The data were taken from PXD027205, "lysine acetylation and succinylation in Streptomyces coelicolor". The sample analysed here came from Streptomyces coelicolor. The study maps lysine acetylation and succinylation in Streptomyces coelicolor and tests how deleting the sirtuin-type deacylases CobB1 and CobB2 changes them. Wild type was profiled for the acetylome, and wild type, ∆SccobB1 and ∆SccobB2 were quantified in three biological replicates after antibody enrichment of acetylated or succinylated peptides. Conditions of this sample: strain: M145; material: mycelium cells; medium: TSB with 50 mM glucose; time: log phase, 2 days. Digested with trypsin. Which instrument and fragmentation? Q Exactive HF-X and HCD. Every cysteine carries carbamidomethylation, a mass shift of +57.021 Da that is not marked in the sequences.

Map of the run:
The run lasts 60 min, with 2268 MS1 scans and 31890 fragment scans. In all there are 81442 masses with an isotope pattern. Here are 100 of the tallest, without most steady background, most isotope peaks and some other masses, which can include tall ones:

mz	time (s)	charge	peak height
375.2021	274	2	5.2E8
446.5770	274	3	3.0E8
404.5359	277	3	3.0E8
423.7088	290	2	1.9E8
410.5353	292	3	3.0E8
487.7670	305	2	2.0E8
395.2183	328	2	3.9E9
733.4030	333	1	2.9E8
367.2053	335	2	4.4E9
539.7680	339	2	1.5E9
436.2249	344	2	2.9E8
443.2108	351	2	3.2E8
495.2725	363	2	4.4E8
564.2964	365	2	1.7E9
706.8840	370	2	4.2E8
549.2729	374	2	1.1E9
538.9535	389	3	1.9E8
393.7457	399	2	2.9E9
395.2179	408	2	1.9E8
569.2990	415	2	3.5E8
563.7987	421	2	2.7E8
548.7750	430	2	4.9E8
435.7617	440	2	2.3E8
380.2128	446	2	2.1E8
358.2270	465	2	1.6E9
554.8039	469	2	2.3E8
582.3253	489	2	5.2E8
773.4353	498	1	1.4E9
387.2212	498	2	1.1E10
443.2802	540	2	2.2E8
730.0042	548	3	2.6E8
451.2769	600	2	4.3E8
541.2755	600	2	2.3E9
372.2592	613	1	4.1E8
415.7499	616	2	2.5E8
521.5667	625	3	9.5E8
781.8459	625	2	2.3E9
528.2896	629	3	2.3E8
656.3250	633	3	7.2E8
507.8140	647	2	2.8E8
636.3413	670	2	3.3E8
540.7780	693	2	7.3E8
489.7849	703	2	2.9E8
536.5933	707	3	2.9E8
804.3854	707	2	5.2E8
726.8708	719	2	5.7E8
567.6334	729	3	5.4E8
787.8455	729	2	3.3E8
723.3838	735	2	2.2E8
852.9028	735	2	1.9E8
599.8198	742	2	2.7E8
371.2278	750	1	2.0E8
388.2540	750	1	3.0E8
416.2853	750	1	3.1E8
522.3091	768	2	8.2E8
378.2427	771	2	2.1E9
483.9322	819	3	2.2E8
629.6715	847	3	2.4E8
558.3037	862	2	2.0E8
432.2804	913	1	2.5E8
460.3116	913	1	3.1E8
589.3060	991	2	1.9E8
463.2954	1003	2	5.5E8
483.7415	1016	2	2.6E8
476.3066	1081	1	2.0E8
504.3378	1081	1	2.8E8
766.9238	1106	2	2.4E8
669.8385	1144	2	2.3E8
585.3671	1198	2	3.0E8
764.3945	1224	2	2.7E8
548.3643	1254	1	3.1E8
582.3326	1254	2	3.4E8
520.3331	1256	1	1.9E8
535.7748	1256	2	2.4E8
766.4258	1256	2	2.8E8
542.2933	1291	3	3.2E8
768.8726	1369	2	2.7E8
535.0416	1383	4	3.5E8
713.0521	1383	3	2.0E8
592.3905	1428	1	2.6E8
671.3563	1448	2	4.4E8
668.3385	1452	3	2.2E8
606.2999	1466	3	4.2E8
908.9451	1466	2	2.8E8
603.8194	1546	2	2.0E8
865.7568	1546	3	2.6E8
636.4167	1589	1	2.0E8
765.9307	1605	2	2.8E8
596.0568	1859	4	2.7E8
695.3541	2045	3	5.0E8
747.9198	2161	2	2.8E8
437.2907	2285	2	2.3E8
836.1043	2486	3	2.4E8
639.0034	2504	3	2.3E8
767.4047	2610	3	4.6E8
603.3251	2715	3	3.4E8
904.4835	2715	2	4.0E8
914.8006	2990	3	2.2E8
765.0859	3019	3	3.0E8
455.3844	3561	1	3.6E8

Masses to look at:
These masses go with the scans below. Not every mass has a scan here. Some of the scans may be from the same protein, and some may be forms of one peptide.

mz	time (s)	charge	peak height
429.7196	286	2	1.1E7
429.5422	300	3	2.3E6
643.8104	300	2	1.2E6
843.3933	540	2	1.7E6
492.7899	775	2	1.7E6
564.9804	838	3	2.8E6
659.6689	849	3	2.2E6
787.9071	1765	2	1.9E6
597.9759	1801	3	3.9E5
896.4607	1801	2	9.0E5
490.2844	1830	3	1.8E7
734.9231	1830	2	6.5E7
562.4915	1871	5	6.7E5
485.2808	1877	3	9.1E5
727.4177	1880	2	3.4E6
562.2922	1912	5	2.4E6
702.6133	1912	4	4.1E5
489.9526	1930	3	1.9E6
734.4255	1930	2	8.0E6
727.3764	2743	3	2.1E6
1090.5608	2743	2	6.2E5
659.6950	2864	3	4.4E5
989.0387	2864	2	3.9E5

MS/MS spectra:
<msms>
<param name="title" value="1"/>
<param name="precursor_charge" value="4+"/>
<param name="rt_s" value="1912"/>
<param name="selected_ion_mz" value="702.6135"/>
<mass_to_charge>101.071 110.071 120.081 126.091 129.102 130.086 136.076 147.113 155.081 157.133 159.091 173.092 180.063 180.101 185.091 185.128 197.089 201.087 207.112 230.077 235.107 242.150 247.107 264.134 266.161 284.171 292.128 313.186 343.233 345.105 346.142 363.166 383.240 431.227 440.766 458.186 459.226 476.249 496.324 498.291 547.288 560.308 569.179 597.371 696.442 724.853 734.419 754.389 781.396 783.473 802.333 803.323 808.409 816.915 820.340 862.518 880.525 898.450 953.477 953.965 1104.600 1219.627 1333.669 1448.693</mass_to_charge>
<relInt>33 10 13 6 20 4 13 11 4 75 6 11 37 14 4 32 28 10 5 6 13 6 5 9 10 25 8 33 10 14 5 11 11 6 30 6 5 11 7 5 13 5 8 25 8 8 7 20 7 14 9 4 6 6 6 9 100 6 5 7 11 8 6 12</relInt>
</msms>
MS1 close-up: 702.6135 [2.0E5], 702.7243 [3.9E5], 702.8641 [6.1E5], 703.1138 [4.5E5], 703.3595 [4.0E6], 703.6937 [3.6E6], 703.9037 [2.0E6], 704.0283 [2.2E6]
Peptide call: AELAK(ac)HHVSVLWSDYFKPPHFEK
Certainty: toss-up
Competing matches: AELAKHHVSVLWSDYFK(ac)PPHFEK - long shot
Localization is not certain.
Protein: Superoxide dismutase [Ni] (sodN, P80735), if the peptide is right
Peak assignments under the best match: imm H at 110.071, imm F at 120.081, imm K(ac)-NH3 at 126.091, y(1)-H2O at 129.102, y(1)-NH3 at 130.086, imm Y at 136.076, y(1) at 147.113, imm W at 159.091, a(2) at 173.092, b(2) at 201.087, y(6) at 754.389, b(14)++ at 808.409

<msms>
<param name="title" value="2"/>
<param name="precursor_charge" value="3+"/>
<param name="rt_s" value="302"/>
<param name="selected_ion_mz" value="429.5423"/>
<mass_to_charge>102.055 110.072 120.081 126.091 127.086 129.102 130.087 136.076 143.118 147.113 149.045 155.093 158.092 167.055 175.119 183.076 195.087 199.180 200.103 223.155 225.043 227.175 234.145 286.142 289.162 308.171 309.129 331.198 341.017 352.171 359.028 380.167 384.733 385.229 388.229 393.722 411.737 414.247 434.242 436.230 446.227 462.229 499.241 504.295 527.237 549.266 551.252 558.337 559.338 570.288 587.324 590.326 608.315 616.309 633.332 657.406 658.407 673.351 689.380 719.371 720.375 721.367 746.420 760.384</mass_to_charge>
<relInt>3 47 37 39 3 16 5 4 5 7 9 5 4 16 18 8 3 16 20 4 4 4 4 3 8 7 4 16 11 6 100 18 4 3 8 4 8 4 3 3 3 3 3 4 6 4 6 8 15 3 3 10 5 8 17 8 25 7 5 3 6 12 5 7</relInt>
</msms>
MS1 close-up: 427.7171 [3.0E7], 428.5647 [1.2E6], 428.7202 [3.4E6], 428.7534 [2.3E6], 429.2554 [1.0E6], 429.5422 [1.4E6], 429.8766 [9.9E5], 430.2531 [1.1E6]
Peptide call: HGGGAFSGK(ac)DPSK
Certainty: near certain
Protein: S-adenosylmethionine synthase (metK, Q9L0Y3)
Peak assignments: imm H at 110.072, imm F at 120.081, imm K(ac)-NH3 at 126.091, y(1)-H2O at 129.102, y(1)-NH3 at 130.087, imm K(ac) at 143.118, y(1) at 147.113, b(2) at 195.087, y(2) at 234.145, b(4) at 309.129, y(3) at 331.198, a(5) at 352.171, b(5) at 380.167, y(4) at 446.227, a(6) at 499.241, b(6) at 527.237, y(6) at 673.351, y(7) at 760.384

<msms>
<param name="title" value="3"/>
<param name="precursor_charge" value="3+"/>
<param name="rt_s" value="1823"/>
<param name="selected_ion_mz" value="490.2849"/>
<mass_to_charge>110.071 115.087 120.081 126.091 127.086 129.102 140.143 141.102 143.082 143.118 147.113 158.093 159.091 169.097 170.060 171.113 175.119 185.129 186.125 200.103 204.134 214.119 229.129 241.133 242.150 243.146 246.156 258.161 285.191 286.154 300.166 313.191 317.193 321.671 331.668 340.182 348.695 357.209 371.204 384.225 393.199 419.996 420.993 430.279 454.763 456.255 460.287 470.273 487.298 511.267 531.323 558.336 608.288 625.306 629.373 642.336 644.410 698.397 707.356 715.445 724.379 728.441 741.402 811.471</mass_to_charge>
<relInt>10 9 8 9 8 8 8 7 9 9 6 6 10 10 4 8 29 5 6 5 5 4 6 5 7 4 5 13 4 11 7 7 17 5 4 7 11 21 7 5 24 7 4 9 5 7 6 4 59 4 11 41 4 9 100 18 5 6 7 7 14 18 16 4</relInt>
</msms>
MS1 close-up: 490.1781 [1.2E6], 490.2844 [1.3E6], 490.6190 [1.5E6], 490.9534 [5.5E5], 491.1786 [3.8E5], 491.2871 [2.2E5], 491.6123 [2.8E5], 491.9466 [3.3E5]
Peptide call: WVAK(carb)NVVAAGLAAR
Certainty: very likely
Protein: S-adenosylmethionine synthase (metK, Q9L0Y3)
Peak assignments: int. AA-CO at 115.087, int. AA at 143.082, int. VA-CO at 143.118, y(1)-NH3 at 158.093, imm W at 159.091, int. VA at 171.113, y(1) at 175.119, int. LA at 185.129, int. NV-CO at 186.125, int. AAG at 200.103, int. NV at 214.119, y(2)-NH3 at 229.129, int. VAA at 242.150, int. AK(carb) at 243.146, y(2) at 246.156, a(2) at 258.161, b(2) at 286.154, y(3)-NH3 at 300.166, y(3) at 317.193, b(5)++ at 321.671, b(6)++ at 371.204, int. NVVA at 384.225, y(4) at 430.279, b(8)++ at 456.255, y(5)-NH3 at 470.273, y(5) at 487.298, b(4)-NH3 at 511.267, y(6) at 558.336, b(5)-NH3 at 625.306, y(7) at 629.373, b(5) at 642.336, b(6)-NH3 at 724.379, y(8) at 728.441, b(6) at 741.402

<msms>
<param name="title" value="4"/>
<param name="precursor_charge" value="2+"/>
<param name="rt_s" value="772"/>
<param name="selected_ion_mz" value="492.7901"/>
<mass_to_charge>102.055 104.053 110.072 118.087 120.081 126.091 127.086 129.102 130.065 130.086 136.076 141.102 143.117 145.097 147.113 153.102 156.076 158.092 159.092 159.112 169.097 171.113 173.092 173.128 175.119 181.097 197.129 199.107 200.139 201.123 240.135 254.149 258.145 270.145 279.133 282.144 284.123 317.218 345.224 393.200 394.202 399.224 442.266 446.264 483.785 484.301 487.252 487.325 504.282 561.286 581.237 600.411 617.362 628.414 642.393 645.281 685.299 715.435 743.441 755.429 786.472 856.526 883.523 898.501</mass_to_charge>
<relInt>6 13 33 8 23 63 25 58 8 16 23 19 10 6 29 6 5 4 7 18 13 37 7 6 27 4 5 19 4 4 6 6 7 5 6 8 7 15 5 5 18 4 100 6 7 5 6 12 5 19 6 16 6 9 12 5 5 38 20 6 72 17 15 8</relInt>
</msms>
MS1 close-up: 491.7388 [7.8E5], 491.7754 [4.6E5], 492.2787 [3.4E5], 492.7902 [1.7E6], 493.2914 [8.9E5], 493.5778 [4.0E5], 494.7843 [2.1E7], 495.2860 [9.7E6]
Peptide call: TPADIRRR
Certainty: toss-up
Competing matches: TPTTPRRR - long shot
Another sequence also explains some of the peaks.
Protein: Serine protease (Putative membrane protein) (SCO1607, O88064), if the peptide is right
Peak assignments under the best match: y(1)-NH3 at 158.092, a(2) at 171.113, y(1) at 175.119, b(2)-H2O at 181.097, b(2) at 199.107, b(3) at 270.145, int. PAD at 284.123, y(7)++ at 442.266, p-H2O++ at 483.785, y(3) at 487.325, y(4) at 600.411, y(5) at 715.435, y(6) at 786.472, y(7) at 883.523

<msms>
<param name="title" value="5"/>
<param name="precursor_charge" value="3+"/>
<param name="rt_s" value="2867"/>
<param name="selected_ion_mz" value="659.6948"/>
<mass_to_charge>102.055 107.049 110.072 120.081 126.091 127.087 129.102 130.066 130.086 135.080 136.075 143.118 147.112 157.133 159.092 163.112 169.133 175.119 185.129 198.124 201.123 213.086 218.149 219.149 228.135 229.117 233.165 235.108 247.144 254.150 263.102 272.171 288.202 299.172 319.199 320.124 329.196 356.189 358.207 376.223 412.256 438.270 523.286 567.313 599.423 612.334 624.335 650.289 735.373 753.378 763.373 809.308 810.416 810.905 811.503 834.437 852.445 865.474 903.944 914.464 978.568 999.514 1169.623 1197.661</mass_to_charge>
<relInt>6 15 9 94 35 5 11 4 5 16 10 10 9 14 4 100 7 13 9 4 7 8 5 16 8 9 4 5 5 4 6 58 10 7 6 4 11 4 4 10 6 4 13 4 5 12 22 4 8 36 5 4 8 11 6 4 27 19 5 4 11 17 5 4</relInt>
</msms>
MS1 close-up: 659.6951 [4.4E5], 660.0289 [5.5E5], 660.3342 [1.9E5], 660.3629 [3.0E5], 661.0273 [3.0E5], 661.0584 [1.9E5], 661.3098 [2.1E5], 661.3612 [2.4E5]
Peptide call: AIGK(ac)AEPVGLFVETFGTAK
Certainty: near certain
Protein: S-adenosylmethionine synthase (metK, Q9L0Y3)
Peak assignments: imm E at 102.055, imm F at 120.081, imm K(ac)-NH3 at 126.091, y(1)-H2O at 129.102, y(1)-NH3 at 130.086, imm K(ac) at 143.118, y(1) at 147.112, a(2) at 157.133, b(2) at 185.129, y(2)-NH3 at 201.123, y(2) at 218.149, int. FV-CO at 219.149, int. GK(ac) at 228.135, int. VE at 229.117, int. FV at 247.144, int. PVG at 254.150, int. GK(ac)A at 299.172, y(3) at 319.199, y(4)-H2O at 358.207, y(4) at 376.223, b(4) at 412.256, y(5) at 523.286, b(6) at 612.334, y(6) at 624.335, y(7)-H2O at 735.373, y(7) at 753.378, y(8)-H2O at 834.437, y(8) at 852.445, b(9) at 865.474, b(10) at 978.568, y(9) at 999.514, y(11) at 1169.623

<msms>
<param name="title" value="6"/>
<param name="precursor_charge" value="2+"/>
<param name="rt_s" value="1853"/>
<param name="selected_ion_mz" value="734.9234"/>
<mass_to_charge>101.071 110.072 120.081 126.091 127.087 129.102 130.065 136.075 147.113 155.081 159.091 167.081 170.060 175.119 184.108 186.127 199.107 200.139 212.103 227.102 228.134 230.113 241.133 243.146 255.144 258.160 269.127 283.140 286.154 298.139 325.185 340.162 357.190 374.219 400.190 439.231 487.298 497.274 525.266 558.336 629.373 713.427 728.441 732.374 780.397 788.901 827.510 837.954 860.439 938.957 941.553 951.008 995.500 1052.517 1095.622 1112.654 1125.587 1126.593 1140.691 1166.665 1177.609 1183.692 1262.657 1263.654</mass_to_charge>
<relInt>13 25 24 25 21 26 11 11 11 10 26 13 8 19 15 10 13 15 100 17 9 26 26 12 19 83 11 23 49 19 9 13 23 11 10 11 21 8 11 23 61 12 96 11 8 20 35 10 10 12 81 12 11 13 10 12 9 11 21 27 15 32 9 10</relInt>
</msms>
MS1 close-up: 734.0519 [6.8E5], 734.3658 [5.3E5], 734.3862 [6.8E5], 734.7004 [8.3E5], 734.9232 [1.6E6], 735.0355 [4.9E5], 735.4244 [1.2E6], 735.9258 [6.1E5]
Same neutral mass as scan 3, at another charge. Recurring here: that scan's b(2), y(1), y(5), y(6), y(7) and y(8).
Peptide call: WVAK(carb)NVVAAGLAAR
Certainty: very likely
Protein: S-adenosylmethionine synthase (metK, Q9L0Y3)
Peak assignments: imm W at 159.091, y(1) at 175.119, int. AK(carb) at 243.146, a(2) at 258.160, b(2) at 286.154, b(3) at 357.190, y(5) at 487.298, y(6) at 558.336, y(7) at 629.373, y(8) at 728.441, y(9) at 827.510, y(10) at 941.553, y(11)-NH3 at 1095.622, y(11) at 1112.654, y(12)-NH3 at 1166.665, y(12) at 1183.692

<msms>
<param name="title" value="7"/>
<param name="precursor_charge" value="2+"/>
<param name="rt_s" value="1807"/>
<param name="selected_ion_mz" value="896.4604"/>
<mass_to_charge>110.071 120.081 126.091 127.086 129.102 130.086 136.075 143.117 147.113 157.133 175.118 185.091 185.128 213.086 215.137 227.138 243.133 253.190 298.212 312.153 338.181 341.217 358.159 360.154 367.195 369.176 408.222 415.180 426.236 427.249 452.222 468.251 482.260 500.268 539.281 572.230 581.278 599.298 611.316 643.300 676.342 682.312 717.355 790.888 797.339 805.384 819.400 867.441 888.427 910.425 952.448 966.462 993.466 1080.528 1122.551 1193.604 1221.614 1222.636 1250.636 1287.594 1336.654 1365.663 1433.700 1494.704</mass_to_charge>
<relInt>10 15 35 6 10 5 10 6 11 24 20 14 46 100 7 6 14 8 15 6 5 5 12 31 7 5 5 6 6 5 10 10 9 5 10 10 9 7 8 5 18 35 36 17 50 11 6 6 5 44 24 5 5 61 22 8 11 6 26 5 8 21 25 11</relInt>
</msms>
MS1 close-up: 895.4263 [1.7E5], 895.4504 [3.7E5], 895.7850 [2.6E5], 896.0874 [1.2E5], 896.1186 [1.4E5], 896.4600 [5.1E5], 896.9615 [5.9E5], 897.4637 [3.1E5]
Peptide call: ALLEDGIK(ac)IDTENYR
Certainty: near certain
Protein: S-adenosylmethionine synthase (metK, Q9L0Y3)
Peak assignments: imm K(ac)-NH3 at 126.091, imm Y at 136.075, imm K(ac) at 143.117, a(2) at 157.133, y(1) at 175.118, b(2) at 185.128, int. LE-CO at 215.137, int. LE at 243.133, b(3) at 298.212, y(2) at 338.181, int. GIK(ac) at 341.217, int. LED at 358.159, int. LEDG at 415.180, b(4) at 427.249, y(3) at 452.222, int. K(ac)IDT at 500.268, b(6) at 599.298, y(5) at 682.312, y(6) at 797.339, y(7) at 910.425, y(8) at 1080.528, y(9) at 1193.604, y(10) at 1250.636, y(11) at 1365.663, y(12) at 1494.704

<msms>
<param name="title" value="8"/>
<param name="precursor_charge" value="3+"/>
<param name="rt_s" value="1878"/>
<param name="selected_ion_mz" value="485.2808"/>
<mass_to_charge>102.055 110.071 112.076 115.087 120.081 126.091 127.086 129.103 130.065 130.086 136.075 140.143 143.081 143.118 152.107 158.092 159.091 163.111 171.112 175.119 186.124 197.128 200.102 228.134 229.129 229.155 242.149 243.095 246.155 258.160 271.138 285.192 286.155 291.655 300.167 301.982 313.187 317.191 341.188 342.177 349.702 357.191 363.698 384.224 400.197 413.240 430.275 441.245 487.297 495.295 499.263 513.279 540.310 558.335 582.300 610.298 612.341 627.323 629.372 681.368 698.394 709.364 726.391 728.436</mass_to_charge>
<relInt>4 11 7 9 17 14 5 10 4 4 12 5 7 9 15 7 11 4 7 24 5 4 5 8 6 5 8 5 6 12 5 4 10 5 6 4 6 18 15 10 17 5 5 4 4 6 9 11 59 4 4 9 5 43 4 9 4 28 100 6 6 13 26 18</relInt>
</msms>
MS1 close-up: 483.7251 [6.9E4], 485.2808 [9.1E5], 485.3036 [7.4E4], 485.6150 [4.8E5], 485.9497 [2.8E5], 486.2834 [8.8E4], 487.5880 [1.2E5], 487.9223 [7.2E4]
Compared with scan 6, the neutral mass is about 15.01 Da lighter. The peaks in common include scan 6's b(2), b(3), y(1), y(5), y(6), y(7) and y(8).
Peptide call: WVAK(fo)NVVAAGLAAR
Certainty: very likely
Protein: S-adenosylmethionine synthase (metK, Q9L0Y3)
Peak assignments: int. AA-CO at 115.087, int. AA at 143.081, int. VA-CO at 143.118, y(1)-NH3 at 158.092, imm W at 159.091, int. VA at 171.112, y(1) at 175.119, int. AAG at 200.102, int. AK(fo) at 228.134, y(2)-NH3 at 229.129, int. VAA at 242.149, y(2) at 246.155, a(2) at 258.160, int. K(fo)N at 271.138, b(2) at 286.155, y(3)-NH3 at 300.167, int. NVV at 313.187, y(3) at 317.191, int. AK(fo)N at 342.177, b(3) at 357.191, b(6)++ at 363.698, int. NVVA at 384.224, y(4) at 430.275, int. VAK(fo)N at 441.245, y(5) at 487.297, b(4) at 513.279, y(6) at 558.335, b(5)-NH3 at 610.298, y(7)-NH3 at 612.341, b(5) at 627.323, y(7) at 629.372, a(6) at 698.394, b(6)-NH3 at 709.364, b(6) at 726.391, y(8) at 728.436

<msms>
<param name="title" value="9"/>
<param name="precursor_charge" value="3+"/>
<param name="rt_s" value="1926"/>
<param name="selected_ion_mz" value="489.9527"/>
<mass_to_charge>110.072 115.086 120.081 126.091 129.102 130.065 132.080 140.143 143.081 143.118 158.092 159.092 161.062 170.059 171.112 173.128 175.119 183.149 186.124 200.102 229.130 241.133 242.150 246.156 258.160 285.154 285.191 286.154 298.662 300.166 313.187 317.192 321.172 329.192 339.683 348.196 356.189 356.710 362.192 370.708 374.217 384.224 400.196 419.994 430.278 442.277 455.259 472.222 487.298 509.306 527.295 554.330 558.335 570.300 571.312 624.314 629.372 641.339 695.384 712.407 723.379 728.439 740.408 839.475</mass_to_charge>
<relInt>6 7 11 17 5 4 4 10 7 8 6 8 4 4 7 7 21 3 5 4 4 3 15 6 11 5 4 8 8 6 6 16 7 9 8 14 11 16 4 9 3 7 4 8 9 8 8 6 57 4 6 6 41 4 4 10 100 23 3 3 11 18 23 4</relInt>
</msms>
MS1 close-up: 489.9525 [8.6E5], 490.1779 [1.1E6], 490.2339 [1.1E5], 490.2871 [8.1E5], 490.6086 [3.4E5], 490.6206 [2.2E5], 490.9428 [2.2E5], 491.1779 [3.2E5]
Against scan 6, this peptide measures about 1.00 Da lighter. Shared peaks include that scan's b(2), y(1), y(5), y(6), y(7) and y(8).
Peptide call: WVAK(ac)NVVAAGLAAR
Certainty: near certain
Protein: S-adenosylmethionine synthase (metK, Q9L0Y3)
Peak assignments: int. AA-CO at 115.086, imm K(ac)-NH3 at 126.091, int. AA at 143.081, imm K(ac) at 143.118, y(1)-NH3 at 158.092, imm W at 159.092, int. VA at 171.112, y(1) at 175.119, int. AAG at 200.102, y(2)-NH3 at 229.130, int. AK(ac) at 242.150, y(2) at 246.156, a(2) at 258.160, int. K(ac)N at 285.154, b(2) at 286.154, y(3)-NH3 at 300.166, int. NVV at 313.187, y(3) at 317.192, b(5)++ at 321.172, int. AK(ac)N at 356.189, b(6)-NH3++ at 362.192, b(6)++ at 370.708, int. K(ac)NV at 384.224, y(4) at 430.278, int. VAK(ac)N at 455.259, y(5) at 487.298, b(4) at 527.295, y(6) at 558.335, b(5)-NH3 at 624.314, y(7) at 629.372, b(5) at 641.339, a(6) at 712.407, b(6)-NH3 at 723.379, y(8) at 728.439, b(6) at 740.408, b(7) at 839.475

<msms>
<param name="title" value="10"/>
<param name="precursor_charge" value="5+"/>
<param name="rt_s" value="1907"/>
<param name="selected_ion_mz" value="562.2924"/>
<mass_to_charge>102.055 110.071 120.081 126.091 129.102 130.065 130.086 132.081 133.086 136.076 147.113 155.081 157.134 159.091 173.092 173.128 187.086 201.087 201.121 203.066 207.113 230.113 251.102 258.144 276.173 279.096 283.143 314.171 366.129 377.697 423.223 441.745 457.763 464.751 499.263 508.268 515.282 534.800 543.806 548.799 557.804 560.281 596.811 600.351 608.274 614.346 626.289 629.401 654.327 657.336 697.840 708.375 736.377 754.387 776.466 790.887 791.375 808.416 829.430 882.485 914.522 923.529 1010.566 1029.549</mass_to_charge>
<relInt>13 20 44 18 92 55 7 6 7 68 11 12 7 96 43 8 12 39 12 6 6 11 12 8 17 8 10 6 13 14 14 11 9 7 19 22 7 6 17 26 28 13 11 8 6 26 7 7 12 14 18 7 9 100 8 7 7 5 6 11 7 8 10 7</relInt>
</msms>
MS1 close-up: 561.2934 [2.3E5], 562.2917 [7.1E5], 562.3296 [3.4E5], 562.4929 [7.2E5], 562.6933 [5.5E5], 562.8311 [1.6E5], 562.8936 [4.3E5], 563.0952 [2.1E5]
Peptide call: AELAK(ac)HHVSVLWSDYFKPPHFEK
Certainty: near certain
Protein: Superoxide dismutase [Ni] (sodN, P80735)
Peak assignments: imm E at 102.055, imm H at 110.071, imm F at 120.081, imm K(ac)-NH3 at 126.091, y(1)-H2O at 129.102, y(1)-NH3 at 130.086, imm Y at 136.076, y(1) at 147.113, imm W at 159.091, a(2) at 173.092, b(2) at 201.087, int. SD at 203.066, int. DY-CO at 251.102, y(2)-H2O at 258.144, int. FK at 276.173, int. DY at 279.096, b(3) at 314.171, int. SDY at 366.129, y(6)++ at 377.697, y(3) at 423.223, y(7)++ at 441.745, b(8)++ at 464.751, b(9)-H2O++ at 499.263, b(9)++ at 508.268, y(8)++ at 515.282, b(10)-H2O++ at 548.799, b(10)++ at 557.804, y(4) at 560.281, y(9)++ at 596.811, b(11)++ at 614.346, y(10)++ at 654.327, y(5) at 657.336, y(11)++ at 697.840, y(6)-H2O at 736.377, y(6) at 754.387, y(12)++ at 790.887, b(14)++ at 808.416, b(7) at 829.430, y(7) at 882.485, y(8) at 1029.549

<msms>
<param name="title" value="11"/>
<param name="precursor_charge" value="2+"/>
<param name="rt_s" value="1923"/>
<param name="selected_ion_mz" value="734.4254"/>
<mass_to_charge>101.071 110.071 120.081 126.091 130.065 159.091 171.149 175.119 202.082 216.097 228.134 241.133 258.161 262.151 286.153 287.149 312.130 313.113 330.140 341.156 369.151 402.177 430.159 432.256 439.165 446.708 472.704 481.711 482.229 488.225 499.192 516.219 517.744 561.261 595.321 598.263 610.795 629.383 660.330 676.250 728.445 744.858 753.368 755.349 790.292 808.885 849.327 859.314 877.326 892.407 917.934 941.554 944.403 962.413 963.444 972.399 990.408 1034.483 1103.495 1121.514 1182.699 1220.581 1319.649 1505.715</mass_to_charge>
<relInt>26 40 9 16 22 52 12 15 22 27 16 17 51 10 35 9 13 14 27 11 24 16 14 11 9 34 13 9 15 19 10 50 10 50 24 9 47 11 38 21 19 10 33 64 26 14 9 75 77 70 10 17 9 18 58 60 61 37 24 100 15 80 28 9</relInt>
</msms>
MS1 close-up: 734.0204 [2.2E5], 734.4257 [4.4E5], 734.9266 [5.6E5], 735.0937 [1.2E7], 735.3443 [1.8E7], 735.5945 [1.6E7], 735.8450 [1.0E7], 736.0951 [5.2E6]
The same neutral mass as scan 9, in a different charge state and at about the same time. Shared peaks include scan 9's b(2), y(1), y(7) and y(8).
Peptide call: WVAK(ac)NVVAAGLAAR
Certainty: very likely
Protein: S-adenosylmethionine synthase (metK, Q9L0Y3)
Peak assignments: imm K(ac)-NH3 at 126.091, imm W at 159.091, y(1) at 175.119, a(2) at 258.161, b(2) at 286.153, y(7) at 629.383, y(8) at 728.445, y(10) at 941.554, y(12) at 1182.699

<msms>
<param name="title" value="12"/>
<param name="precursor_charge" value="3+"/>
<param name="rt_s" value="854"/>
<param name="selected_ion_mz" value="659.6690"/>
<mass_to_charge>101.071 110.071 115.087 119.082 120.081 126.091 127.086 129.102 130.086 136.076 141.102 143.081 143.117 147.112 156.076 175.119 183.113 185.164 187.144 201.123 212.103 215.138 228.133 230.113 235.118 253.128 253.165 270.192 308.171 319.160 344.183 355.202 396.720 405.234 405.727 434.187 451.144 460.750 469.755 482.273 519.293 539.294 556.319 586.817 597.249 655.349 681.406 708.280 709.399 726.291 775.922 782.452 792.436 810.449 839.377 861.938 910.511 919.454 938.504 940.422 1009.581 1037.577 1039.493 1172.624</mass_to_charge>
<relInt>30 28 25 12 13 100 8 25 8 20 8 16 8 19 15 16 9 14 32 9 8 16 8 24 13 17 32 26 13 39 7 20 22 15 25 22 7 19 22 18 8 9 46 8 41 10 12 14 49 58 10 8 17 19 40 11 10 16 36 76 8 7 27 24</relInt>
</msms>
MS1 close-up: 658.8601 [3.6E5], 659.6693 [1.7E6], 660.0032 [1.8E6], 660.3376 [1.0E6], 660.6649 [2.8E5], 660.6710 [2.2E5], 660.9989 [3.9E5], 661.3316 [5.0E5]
Peptide call: LRPDGK(ac)TQVTIEYDGDK
Certainty: near certain
Protein: S-adenosylmethionine synthase (metK, Q9L0Y3)
Peak assignments: imm Q at 101.071, imm K(ac)-NH3 at 126.091, b(2)-NH3++ at 127.086, y(1)-H2O at 129.102, y(1)-NH3 at 130.086, imm Y at 136.076, imm K(ac) at 143.117, y(1) at 147.112, b(3)-H2O++ at 175.119, int. VT-H2O at 183.113, int. TI-CO at 187.144, int. VT at 201.123, int. TQ-H2O at 212.103, int. TI at 215.138, int. GK(ac) at 228.133, int. TQ at 230.113, b(2)-NH3 at 253.165, b(2) at 270.192, y(3) at 319.160, int. TIE at 344.183, b(6)++ at 355.202, b(7)-H2O++ at 396.720, b(7)++ at 405.727, y(4) at 434.187, int. YDGD at 451.144, b(8)-H2O++ at 460.750, b(8)++ at 469.755, b(4) at 482.273, b(9)++ at 519.293, b(5) at 539.294, y(5) at 597.249, a(6) at 681.406, y(6)-H2O at 708.280, b(6) at 709.399, y(6) at 726.291, a(7) at 782.452, b(7)-H2O at 792.436, b(7) at 810.449, y(7) at 839.377, a(8) at 910.511, b(8) at 938.504, y(8) at 940.422, a(9) at 1009.581, b(9) at 1037.577, y(9) at 1039.493

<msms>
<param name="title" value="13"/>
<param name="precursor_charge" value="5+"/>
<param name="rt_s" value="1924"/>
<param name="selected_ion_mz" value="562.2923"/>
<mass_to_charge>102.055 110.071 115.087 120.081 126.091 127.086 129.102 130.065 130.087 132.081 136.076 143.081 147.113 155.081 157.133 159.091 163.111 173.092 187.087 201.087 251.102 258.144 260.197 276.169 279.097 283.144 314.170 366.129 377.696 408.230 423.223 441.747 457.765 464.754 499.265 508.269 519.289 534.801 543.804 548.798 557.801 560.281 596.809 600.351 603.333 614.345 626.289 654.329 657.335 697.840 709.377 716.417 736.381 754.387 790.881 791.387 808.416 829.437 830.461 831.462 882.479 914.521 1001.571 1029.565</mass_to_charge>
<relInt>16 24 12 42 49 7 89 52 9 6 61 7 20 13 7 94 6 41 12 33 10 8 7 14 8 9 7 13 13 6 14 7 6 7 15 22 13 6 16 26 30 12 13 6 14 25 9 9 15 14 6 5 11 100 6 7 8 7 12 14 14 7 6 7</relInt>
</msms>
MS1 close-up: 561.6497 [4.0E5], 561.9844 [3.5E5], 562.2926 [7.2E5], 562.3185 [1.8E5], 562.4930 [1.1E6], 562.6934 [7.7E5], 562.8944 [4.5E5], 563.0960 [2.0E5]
The same precursor as scan 10 and at about the same time. Recurring here: scan 10's y(6), y(6)++, y(7), y(7)++, y(9)++, y(10)++, y(11)++ and y(12)++.
Peptide call: AELAK(ac)HHVSVLWSDYFKPPHFEK
Certainty: near certain
Protein: Superoxide dismutase [Ni] (sodN, P80735)
Peak assignments: imm E at 102.055, imm H at 110.071, imm F at 120.081, imm K(ac)-NH3 at 126.091, y(1)-H2O at 129.102, y(1)-NH3 at 130.087, imm Y at 136.076, y(1) at 147.113, imm W at 159.091, a(2) at 173.092, b(2) at 201.087, int. DY-CO at 251.102, y(2)-H2O at 258.144, int. FK at 276.169, int. DY at 279.097, b(3) at 314.170, int. SDY at 366.129, y(6)++ at 377.696, y(3) at 423.223, y(7)++ at 441.747, b(8)++ at 464.754, b(9)-H2O++ at 499.265, b(9)++ at 508.269, b(10)-H2O++ at 548.798, b(10)++ at 557.801, y(4) at 560.281, y(9)++ at 596.809, b(11)++ at 614.345, y(10)++ at 654.329, y(5) at 657.335, y(11)++ at 697.840, y(6)-H2O at 736.381, y(6) at 754.387, y(12)++ at 790.881, y(12)++ iso1 at 791.387, b(14)++ at 808.416, b(7) at 829.437, y(7) at 882.479

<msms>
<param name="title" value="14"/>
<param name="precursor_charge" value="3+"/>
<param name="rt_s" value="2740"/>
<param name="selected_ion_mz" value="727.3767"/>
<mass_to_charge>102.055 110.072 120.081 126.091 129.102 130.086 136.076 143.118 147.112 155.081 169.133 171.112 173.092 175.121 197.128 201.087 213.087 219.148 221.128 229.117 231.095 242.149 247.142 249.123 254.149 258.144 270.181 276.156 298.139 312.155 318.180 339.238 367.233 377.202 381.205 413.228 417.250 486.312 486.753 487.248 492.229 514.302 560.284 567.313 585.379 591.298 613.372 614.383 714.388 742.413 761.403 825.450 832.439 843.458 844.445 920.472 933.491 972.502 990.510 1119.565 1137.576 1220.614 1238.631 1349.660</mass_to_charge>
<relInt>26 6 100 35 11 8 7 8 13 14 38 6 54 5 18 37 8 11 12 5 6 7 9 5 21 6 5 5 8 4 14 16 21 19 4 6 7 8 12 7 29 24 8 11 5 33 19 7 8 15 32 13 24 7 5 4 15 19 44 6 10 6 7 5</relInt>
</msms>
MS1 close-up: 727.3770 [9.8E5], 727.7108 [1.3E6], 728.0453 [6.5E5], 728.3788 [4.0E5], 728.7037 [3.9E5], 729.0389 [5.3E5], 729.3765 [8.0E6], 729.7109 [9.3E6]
Peptide call: AEPVGLFVETFGTAK(ac)VDTEK
Certainty: near certain
Protein: S-adenosylmethionine synthase (metK, Q9L0Y3)
Peak assignments: imm E at 102.055, imm F at 120.081, imm K(ac)-NH3 at 126.091, y(1)-H2O at 129.102, y(1)-NH3 at 130.086, imm K(ac) at 143.118, y(1) at 147.112, int. PV-CO at 169.133, int. GL at 171.112, a(2) at 173.092, int. PV at 197.128, b(2) at 201.087, int. ET-H2O at 213.087, int. FV-CO at 219.148, int. TF-CO at 221.128, int. VE at 229.117, int. ET at 231.095, int. AK(ac) at 242.149, int. FV at 247.142, int. TF at 249.123, int. PVG at 254.149, y(2)-H2O at 258.144, int. K(ac)V at 270.181, y(2) at 276.156, b(3) at 298.139, int. GLF at 318.180, int. PVGL at 367.233, y(3) at 377.202, y(6)++ at 381.205, int. VGLF at 417.250, y(9)-H2O++ at 486.753, y(9)-NH3++ at 487.248, y(4) at 492.229, int. PVGLF at 514.302, y(10)-H2O++ at 560.284, b(6) at 567.313, y(5) at 591.298, int. PVGLFV at 613.372, b(7) at 714.388, y(6) at 761.403, y(7) at 832.439, y(8) at 933.491, y(9)-H2O at 972.502, y(9) at 990.510, y(10)-H2O at 1119.565, y(10) at 1137.576, y(11)-H2O at 1220.614, y(11) at 1238.631, y(12)-H2O at 1349.660

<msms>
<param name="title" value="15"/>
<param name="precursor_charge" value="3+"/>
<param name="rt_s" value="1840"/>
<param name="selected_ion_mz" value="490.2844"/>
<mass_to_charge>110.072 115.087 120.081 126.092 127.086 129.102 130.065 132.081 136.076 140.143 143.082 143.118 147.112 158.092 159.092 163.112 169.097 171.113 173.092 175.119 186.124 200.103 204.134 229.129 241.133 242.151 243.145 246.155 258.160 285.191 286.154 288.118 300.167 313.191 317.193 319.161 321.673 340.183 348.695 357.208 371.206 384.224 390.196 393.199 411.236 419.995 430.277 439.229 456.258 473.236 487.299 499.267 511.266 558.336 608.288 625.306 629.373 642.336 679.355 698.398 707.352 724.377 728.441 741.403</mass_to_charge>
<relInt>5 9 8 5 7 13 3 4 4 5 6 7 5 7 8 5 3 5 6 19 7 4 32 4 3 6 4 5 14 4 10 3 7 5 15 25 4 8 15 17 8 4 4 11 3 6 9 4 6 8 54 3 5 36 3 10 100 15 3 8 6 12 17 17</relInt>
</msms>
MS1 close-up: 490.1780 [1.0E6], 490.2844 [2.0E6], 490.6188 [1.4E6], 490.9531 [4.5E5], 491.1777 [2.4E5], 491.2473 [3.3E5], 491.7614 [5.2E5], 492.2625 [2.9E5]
The same neutral mass as scan 6, at another charge and at about the same time. Shared peaks include that scan's b(2), y(1), y(5), y(6), y(7) and y(8).
Peptide call: WVAK(carb)NVVAAGLAAR
Certainty: very likely
Protein: S-adenosylmethionine synthase (metK, Q9L0Y3)
Peak assignments: int. AA-CO at 115.087, int. AA at 143.082, int. VA-CO at 143.118, y(1)-NH3 at 158.092, imm W at 159.092, int. VA at 171.113, y(1) at 175.119, int. AAG at 200.103, y(2)-NH3 at 229.129, int. VAA at 242.151, int. AK(carb) at 243.145, y(2) at 246.155, a(2) at 258.160, b(2) at 286.154, y(3)-NH3 at 300.167, y(3) at 317.193, b(5)++ at 321.673, b(6)++ at 371.206, int. NVVA at 384.224, y(4) at 430.277, b(8)++ at 456.258, y(5) at 487.299, b(4)-NH3 at 511.266, y(6) at 558.336, b(5)-NH3 at 625.306, y(7) at 629.373, b(5) at 642.336, b(6)-NH3 at 724.377, y(8) at 728.441, b(6) at 741.403

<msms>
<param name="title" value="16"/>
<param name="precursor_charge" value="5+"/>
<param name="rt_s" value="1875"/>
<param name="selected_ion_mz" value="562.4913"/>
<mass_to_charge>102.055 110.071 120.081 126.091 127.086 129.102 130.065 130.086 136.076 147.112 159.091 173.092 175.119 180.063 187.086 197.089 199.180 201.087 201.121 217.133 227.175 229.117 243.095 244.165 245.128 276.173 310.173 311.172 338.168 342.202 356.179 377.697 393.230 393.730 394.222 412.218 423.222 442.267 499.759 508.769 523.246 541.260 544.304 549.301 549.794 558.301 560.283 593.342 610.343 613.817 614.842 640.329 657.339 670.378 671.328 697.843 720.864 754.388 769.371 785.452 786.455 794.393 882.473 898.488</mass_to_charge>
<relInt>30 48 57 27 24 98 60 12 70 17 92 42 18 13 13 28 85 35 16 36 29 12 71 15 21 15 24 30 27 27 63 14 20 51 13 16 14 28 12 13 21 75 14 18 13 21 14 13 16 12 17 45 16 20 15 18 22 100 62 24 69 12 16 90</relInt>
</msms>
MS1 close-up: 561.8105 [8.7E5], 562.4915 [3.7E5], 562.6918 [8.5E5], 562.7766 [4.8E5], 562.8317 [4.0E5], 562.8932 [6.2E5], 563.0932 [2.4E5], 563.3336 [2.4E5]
Compared with scan 10, this peptide measures about 0.99 Da heavier. Recurring here: scan 10's y(1), y(3), y(4), y(5), y(6), y(6)++, y(7) and y(11)++. Shifted by that mass, divided by the ion's charge: that scan's b(9)++ to 508.769, b(10)++ to 558.301, b(11)++ to 614.842.
Peptide call: AELAK(carb)HHVSVLWSDYFKPPHFEK
Certainty: likely
Protein: Superoxide dismutase [Ni] (sodN, P80735), if the peptide is right
Peak assignments: imm E at 102.055, imm H at 110.071, imm F at 120.081, y(1)-H2O at 129.102, y(1)-NH3 at 130.086, imm Y at 136.076, y(1) at 147.112, imm W at 159.091, a(2) at 173.092, b(2) at 201.087, y(6)++ at 377.697, y(3) at 423.222, b(9)-H2O++ at 499.759, b(9)++ at 508.769, b(10)-H2O++ at 549.301, b(10)-NH3++ at 549.794, b(10)++ at 558.301, y(4) at 560.283, b(11)++ at 614.842, y(5) at 657.339, y(11)++ at 697.843, y(6) at 754.388, y(7) at 882.473

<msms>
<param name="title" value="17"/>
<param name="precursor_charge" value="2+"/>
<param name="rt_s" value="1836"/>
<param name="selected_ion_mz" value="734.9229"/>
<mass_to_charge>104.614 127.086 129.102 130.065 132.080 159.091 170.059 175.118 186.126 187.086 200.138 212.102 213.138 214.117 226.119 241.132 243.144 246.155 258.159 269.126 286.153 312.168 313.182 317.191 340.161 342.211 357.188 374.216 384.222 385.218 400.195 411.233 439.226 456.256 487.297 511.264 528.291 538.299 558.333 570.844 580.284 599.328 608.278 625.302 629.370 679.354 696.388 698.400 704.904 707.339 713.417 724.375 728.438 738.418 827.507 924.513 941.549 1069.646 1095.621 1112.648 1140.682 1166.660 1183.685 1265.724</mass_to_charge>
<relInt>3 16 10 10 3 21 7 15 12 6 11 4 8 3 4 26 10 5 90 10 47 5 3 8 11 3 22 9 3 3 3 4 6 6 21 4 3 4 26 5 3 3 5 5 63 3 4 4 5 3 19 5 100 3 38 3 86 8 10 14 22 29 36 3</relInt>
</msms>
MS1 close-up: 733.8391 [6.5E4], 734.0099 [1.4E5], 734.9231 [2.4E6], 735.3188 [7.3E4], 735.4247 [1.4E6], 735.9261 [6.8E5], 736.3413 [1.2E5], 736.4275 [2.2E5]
The same neutral mass as scan 15, in a different charge state and at about the same time. Shared peaks include that scan's b(8)++, y(1), y(2), y(3), y(5), y(6), y(7) and y(8).
Peptide call: WVAK(carb)NVVAAGLAAR
Certainty: very likely
Protein: S-adenosylmethionine synthase (metK, Q9L0Y3)
Peak assignments: imm W at 159.091, y(1) at 175.118, int. NV at 214.117, int. AK(carb) at 243.144, y(2) at 246.155, a(2) at 258.159, b(2) at 286.153, y(3) at 317.191, int. VAK(carb) at 342.211, b(3) at 357.188, int. NVVA at 384.222, int. K(carb)NV at 385.218, b(8)++ at 456.256, y(5) at 487.297, b(4)-NH3 at 511.264, b(4) at 528.291, y(6) at 558.333, b(5)-NH3 at 625.302, y(7) at 629.370, b(6)-NH3 at 724.375, y(8) at 728.438, y(9) at 827.507, y(10)-NH3 at 924.513, y(10) at 941.549, y(11)-NH3 at 1095.621, y(11) at 1112.648, y(12)-NH3 at 1166.660, y(12) at 1183.685, y(13)-NH3 at 1265.724

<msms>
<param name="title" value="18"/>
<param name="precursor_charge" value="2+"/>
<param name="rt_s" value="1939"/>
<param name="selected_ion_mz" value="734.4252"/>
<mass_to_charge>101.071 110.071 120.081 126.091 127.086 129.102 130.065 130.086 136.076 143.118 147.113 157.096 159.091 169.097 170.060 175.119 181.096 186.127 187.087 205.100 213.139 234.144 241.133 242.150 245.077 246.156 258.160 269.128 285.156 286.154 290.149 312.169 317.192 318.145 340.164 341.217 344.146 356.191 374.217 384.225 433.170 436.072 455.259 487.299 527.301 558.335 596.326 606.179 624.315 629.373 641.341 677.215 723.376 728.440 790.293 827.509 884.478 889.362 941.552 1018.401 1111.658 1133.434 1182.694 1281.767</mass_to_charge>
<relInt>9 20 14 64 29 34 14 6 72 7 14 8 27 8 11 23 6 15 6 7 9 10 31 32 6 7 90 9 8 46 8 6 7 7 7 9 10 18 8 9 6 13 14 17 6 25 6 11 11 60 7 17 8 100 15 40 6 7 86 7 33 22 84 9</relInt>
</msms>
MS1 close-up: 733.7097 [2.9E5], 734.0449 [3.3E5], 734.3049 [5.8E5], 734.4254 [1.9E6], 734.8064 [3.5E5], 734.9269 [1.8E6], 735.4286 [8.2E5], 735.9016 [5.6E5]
Same precursor as scan 11 and at about the same time. Shared peaks include scan 11's b(2), y(1), y(7), y(8), y(10) and y(12).
Peptide call: WVAK(ac)NVVAAGLAAR
Certainty: near certain
Protein: S-adenosylmethionine synthase (metK, Q9L0Y3)
Peak assignments: imm K(ac)-NH3 at 126.091, imm K(ac) at 143.118, imm W at 159.091, y(1) at 175.119, int. AK(ac) at 242.150, y(2) at 246.156, a(2) at 258.160, int. K(ac)N at 285.156, b(2) at 286.154, y(3) at 317.192, int. VAK(ac) at 341.217, int. AK(ac)N at 356.191, int. K(ac)NV at 384.225, int. VAK(ac)N at 455.259, y(5) at 487.299, b(4) at 527.301, y(6) at 558.335, b(5)-NH3 at 624.315, y(7) at 629.373, b(5) at 641.341, b(6)-NH3 at 723.376, y(8) at 728.440, y(9) at 827.509, y(10) at 941.552, y(11) at 1111.658, y(12) at 1182.694, y(13) at 1281.767

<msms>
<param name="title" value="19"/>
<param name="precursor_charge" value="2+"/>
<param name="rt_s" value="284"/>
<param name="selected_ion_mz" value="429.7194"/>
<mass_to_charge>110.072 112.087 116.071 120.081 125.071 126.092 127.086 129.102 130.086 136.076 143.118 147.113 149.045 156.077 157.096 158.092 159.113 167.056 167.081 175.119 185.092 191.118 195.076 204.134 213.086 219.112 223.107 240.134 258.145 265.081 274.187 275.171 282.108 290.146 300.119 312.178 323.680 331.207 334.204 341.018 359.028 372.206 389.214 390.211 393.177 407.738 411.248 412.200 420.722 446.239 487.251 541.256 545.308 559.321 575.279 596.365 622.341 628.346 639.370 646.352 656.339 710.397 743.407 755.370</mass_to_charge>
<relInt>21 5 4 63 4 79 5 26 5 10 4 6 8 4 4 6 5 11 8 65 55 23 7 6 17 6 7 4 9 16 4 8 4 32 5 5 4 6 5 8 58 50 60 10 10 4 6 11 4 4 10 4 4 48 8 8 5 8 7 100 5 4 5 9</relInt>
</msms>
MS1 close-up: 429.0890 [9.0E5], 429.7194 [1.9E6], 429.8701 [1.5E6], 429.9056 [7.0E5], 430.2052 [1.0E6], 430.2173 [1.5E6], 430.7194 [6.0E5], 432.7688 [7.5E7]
Peptide call: DPSK(ac)VDR
Certainty: very likely
Protein: S-adenosylmethionine synthase (metK, Q9L0Y3)
Peak assignments: imm R-NH3 at 112.087, imm K(ac)-NH3 at 126.092, imm K(ac) at 143.118, y(1)-NH3 at 158.092, y(1) at 175.119, a(2) at 185.092, b(2)-H2O at 195.076, b(2) at 213.086, int. SK(ac)-H2O at 240.134, int. SK(ac) at 258.145, b(3)-H2O at 282.108, y(2) at 290.146, b(3) at 300.119, y(5)++ at 323.680, y(6)++ at 372.206, y(3) at 389.214, y(4) at 559.321, y(5)-H2O at 628.346, y(5) at 646.352, y(6) at 743.407

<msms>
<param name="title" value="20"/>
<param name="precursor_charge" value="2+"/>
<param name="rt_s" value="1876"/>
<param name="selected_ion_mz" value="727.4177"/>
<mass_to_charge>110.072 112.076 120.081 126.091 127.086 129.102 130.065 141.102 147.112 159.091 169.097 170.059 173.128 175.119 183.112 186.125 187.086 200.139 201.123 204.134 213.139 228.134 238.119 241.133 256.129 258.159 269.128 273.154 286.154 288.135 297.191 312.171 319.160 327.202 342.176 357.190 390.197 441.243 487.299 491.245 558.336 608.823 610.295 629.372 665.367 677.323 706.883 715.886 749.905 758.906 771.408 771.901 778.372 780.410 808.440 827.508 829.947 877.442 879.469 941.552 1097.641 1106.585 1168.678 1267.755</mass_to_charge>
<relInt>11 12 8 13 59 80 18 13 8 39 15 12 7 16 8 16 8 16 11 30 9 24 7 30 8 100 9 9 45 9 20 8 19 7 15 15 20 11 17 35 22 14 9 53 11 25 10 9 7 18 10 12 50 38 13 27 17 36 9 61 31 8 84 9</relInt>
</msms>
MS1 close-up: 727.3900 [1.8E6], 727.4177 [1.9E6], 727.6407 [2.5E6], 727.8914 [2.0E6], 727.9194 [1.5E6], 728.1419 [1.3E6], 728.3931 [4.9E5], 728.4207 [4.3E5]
The same neutral mass as scan 8, in a different charge state and at about the same time. Shared peaks include scan 8's b(2), b(3), y(1), y(5), y(6) and y(7).
Peptide call: WVAK(fo)NVVAAGLAAR
Certainty: very likely
Protein: S-adenosylmethionine synthase (metK, Q9L0Y3)
Peak assignments: imm W at 159.091, y(1) at 175.119, a(2) at 258.159, b(2) at 286.154, int. VAK(fo) at 327.202, int. AK(fo)N at 342.176, b(3) at 357.190, int. VAK(fo)N at 441.243, y(5) at 487.299, y(6) at 558.336, b(5)-NH3 at 610.295, y(7) at 629.372, b(7)-NH3 at 808.440, y(9) at 827.508, b(8)-NH3 at 879.469, y(10) at 941.552, y(11) at 1097.641, y(12) at 1168.678, y(13) at 1267.755

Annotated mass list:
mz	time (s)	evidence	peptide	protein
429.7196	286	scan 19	DPSK(ac)VDR	metK
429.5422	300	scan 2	HGGGAFSGK(ac)DPSK	metK
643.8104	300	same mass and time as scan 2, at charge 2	HGGGAFSGK(ac)DPSK	metK
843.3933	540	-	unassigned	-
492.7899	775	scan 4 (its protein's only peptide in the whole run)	TPADIRRR (only a guess)	Serine protease (Putative membrane protein) (O88064), if the peptide is right (rests on one peptide)
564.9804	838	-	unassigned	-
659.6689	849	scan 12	LRPDGK(ac)TQVTIEYDGDK	metK
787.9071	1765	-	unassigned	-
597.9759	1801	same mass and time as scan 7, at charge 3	ALLEDGIK(ac)IDTENYR	metK
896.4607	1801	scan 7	ALLEDGIK(ac)IDTENYR	metK
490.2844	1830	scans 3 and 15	WVAK(carb)NVVAAGLAAR	metK
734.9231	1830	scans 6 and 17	WVAK(carb)NVVAAGLAAR	metK
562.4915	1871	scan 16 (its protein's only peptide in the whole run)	AELAK(carb)HHVSVLWSDYFKPPHFEK (uncertain)	sodN, if the peptide is right (rests on one peptide)
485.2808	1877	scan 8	WVAK(fo)NVVAAGLAAR	metK
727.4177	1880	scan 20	WVAK(fo)NVVAAGLAAR	metK
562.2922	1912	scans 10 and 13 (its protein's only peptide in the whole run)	AELAK(ac)HHVSVLWSDYFKPPHFEK	sodN (rests on one peptide)
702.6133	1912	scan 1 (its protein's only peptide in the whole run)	AELAK(ac)HHVSVLWSDYFKPPHFEK (only a guess)	sodN, if the peptide is right (rests on one peptide)
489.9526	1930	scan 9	WVAK(ac)NVVAAGLAAR	metK
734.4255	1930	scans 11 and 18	WVAK(ac)NVVAAGLAAR	metK
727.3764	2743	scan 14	AEPVGLFVETFGTAK(ac)VDTEK	metK
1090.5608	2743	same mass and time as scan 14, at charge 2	AEPVGLFVETFGTAK(ac)VDTEK	metK
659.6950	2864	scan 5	AIGK(ac)AEPVGLFVETFGTAK	metK
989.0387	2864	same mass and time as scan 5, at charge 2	AIGK(ac)AEPVGLFVETFGTAK	metK

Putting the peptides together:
- Scans 2, 3, 5, 6, 7, 8, 9, 11, 12, 14, 15, 17, 18, 19 and 20: 7 peptides of S-adenosylmethionine synthase (metK, Q9L0Y3). These scans cover residues 171-187, 225-239, 275-290, 298-311 and 319-342 of its 402 residues.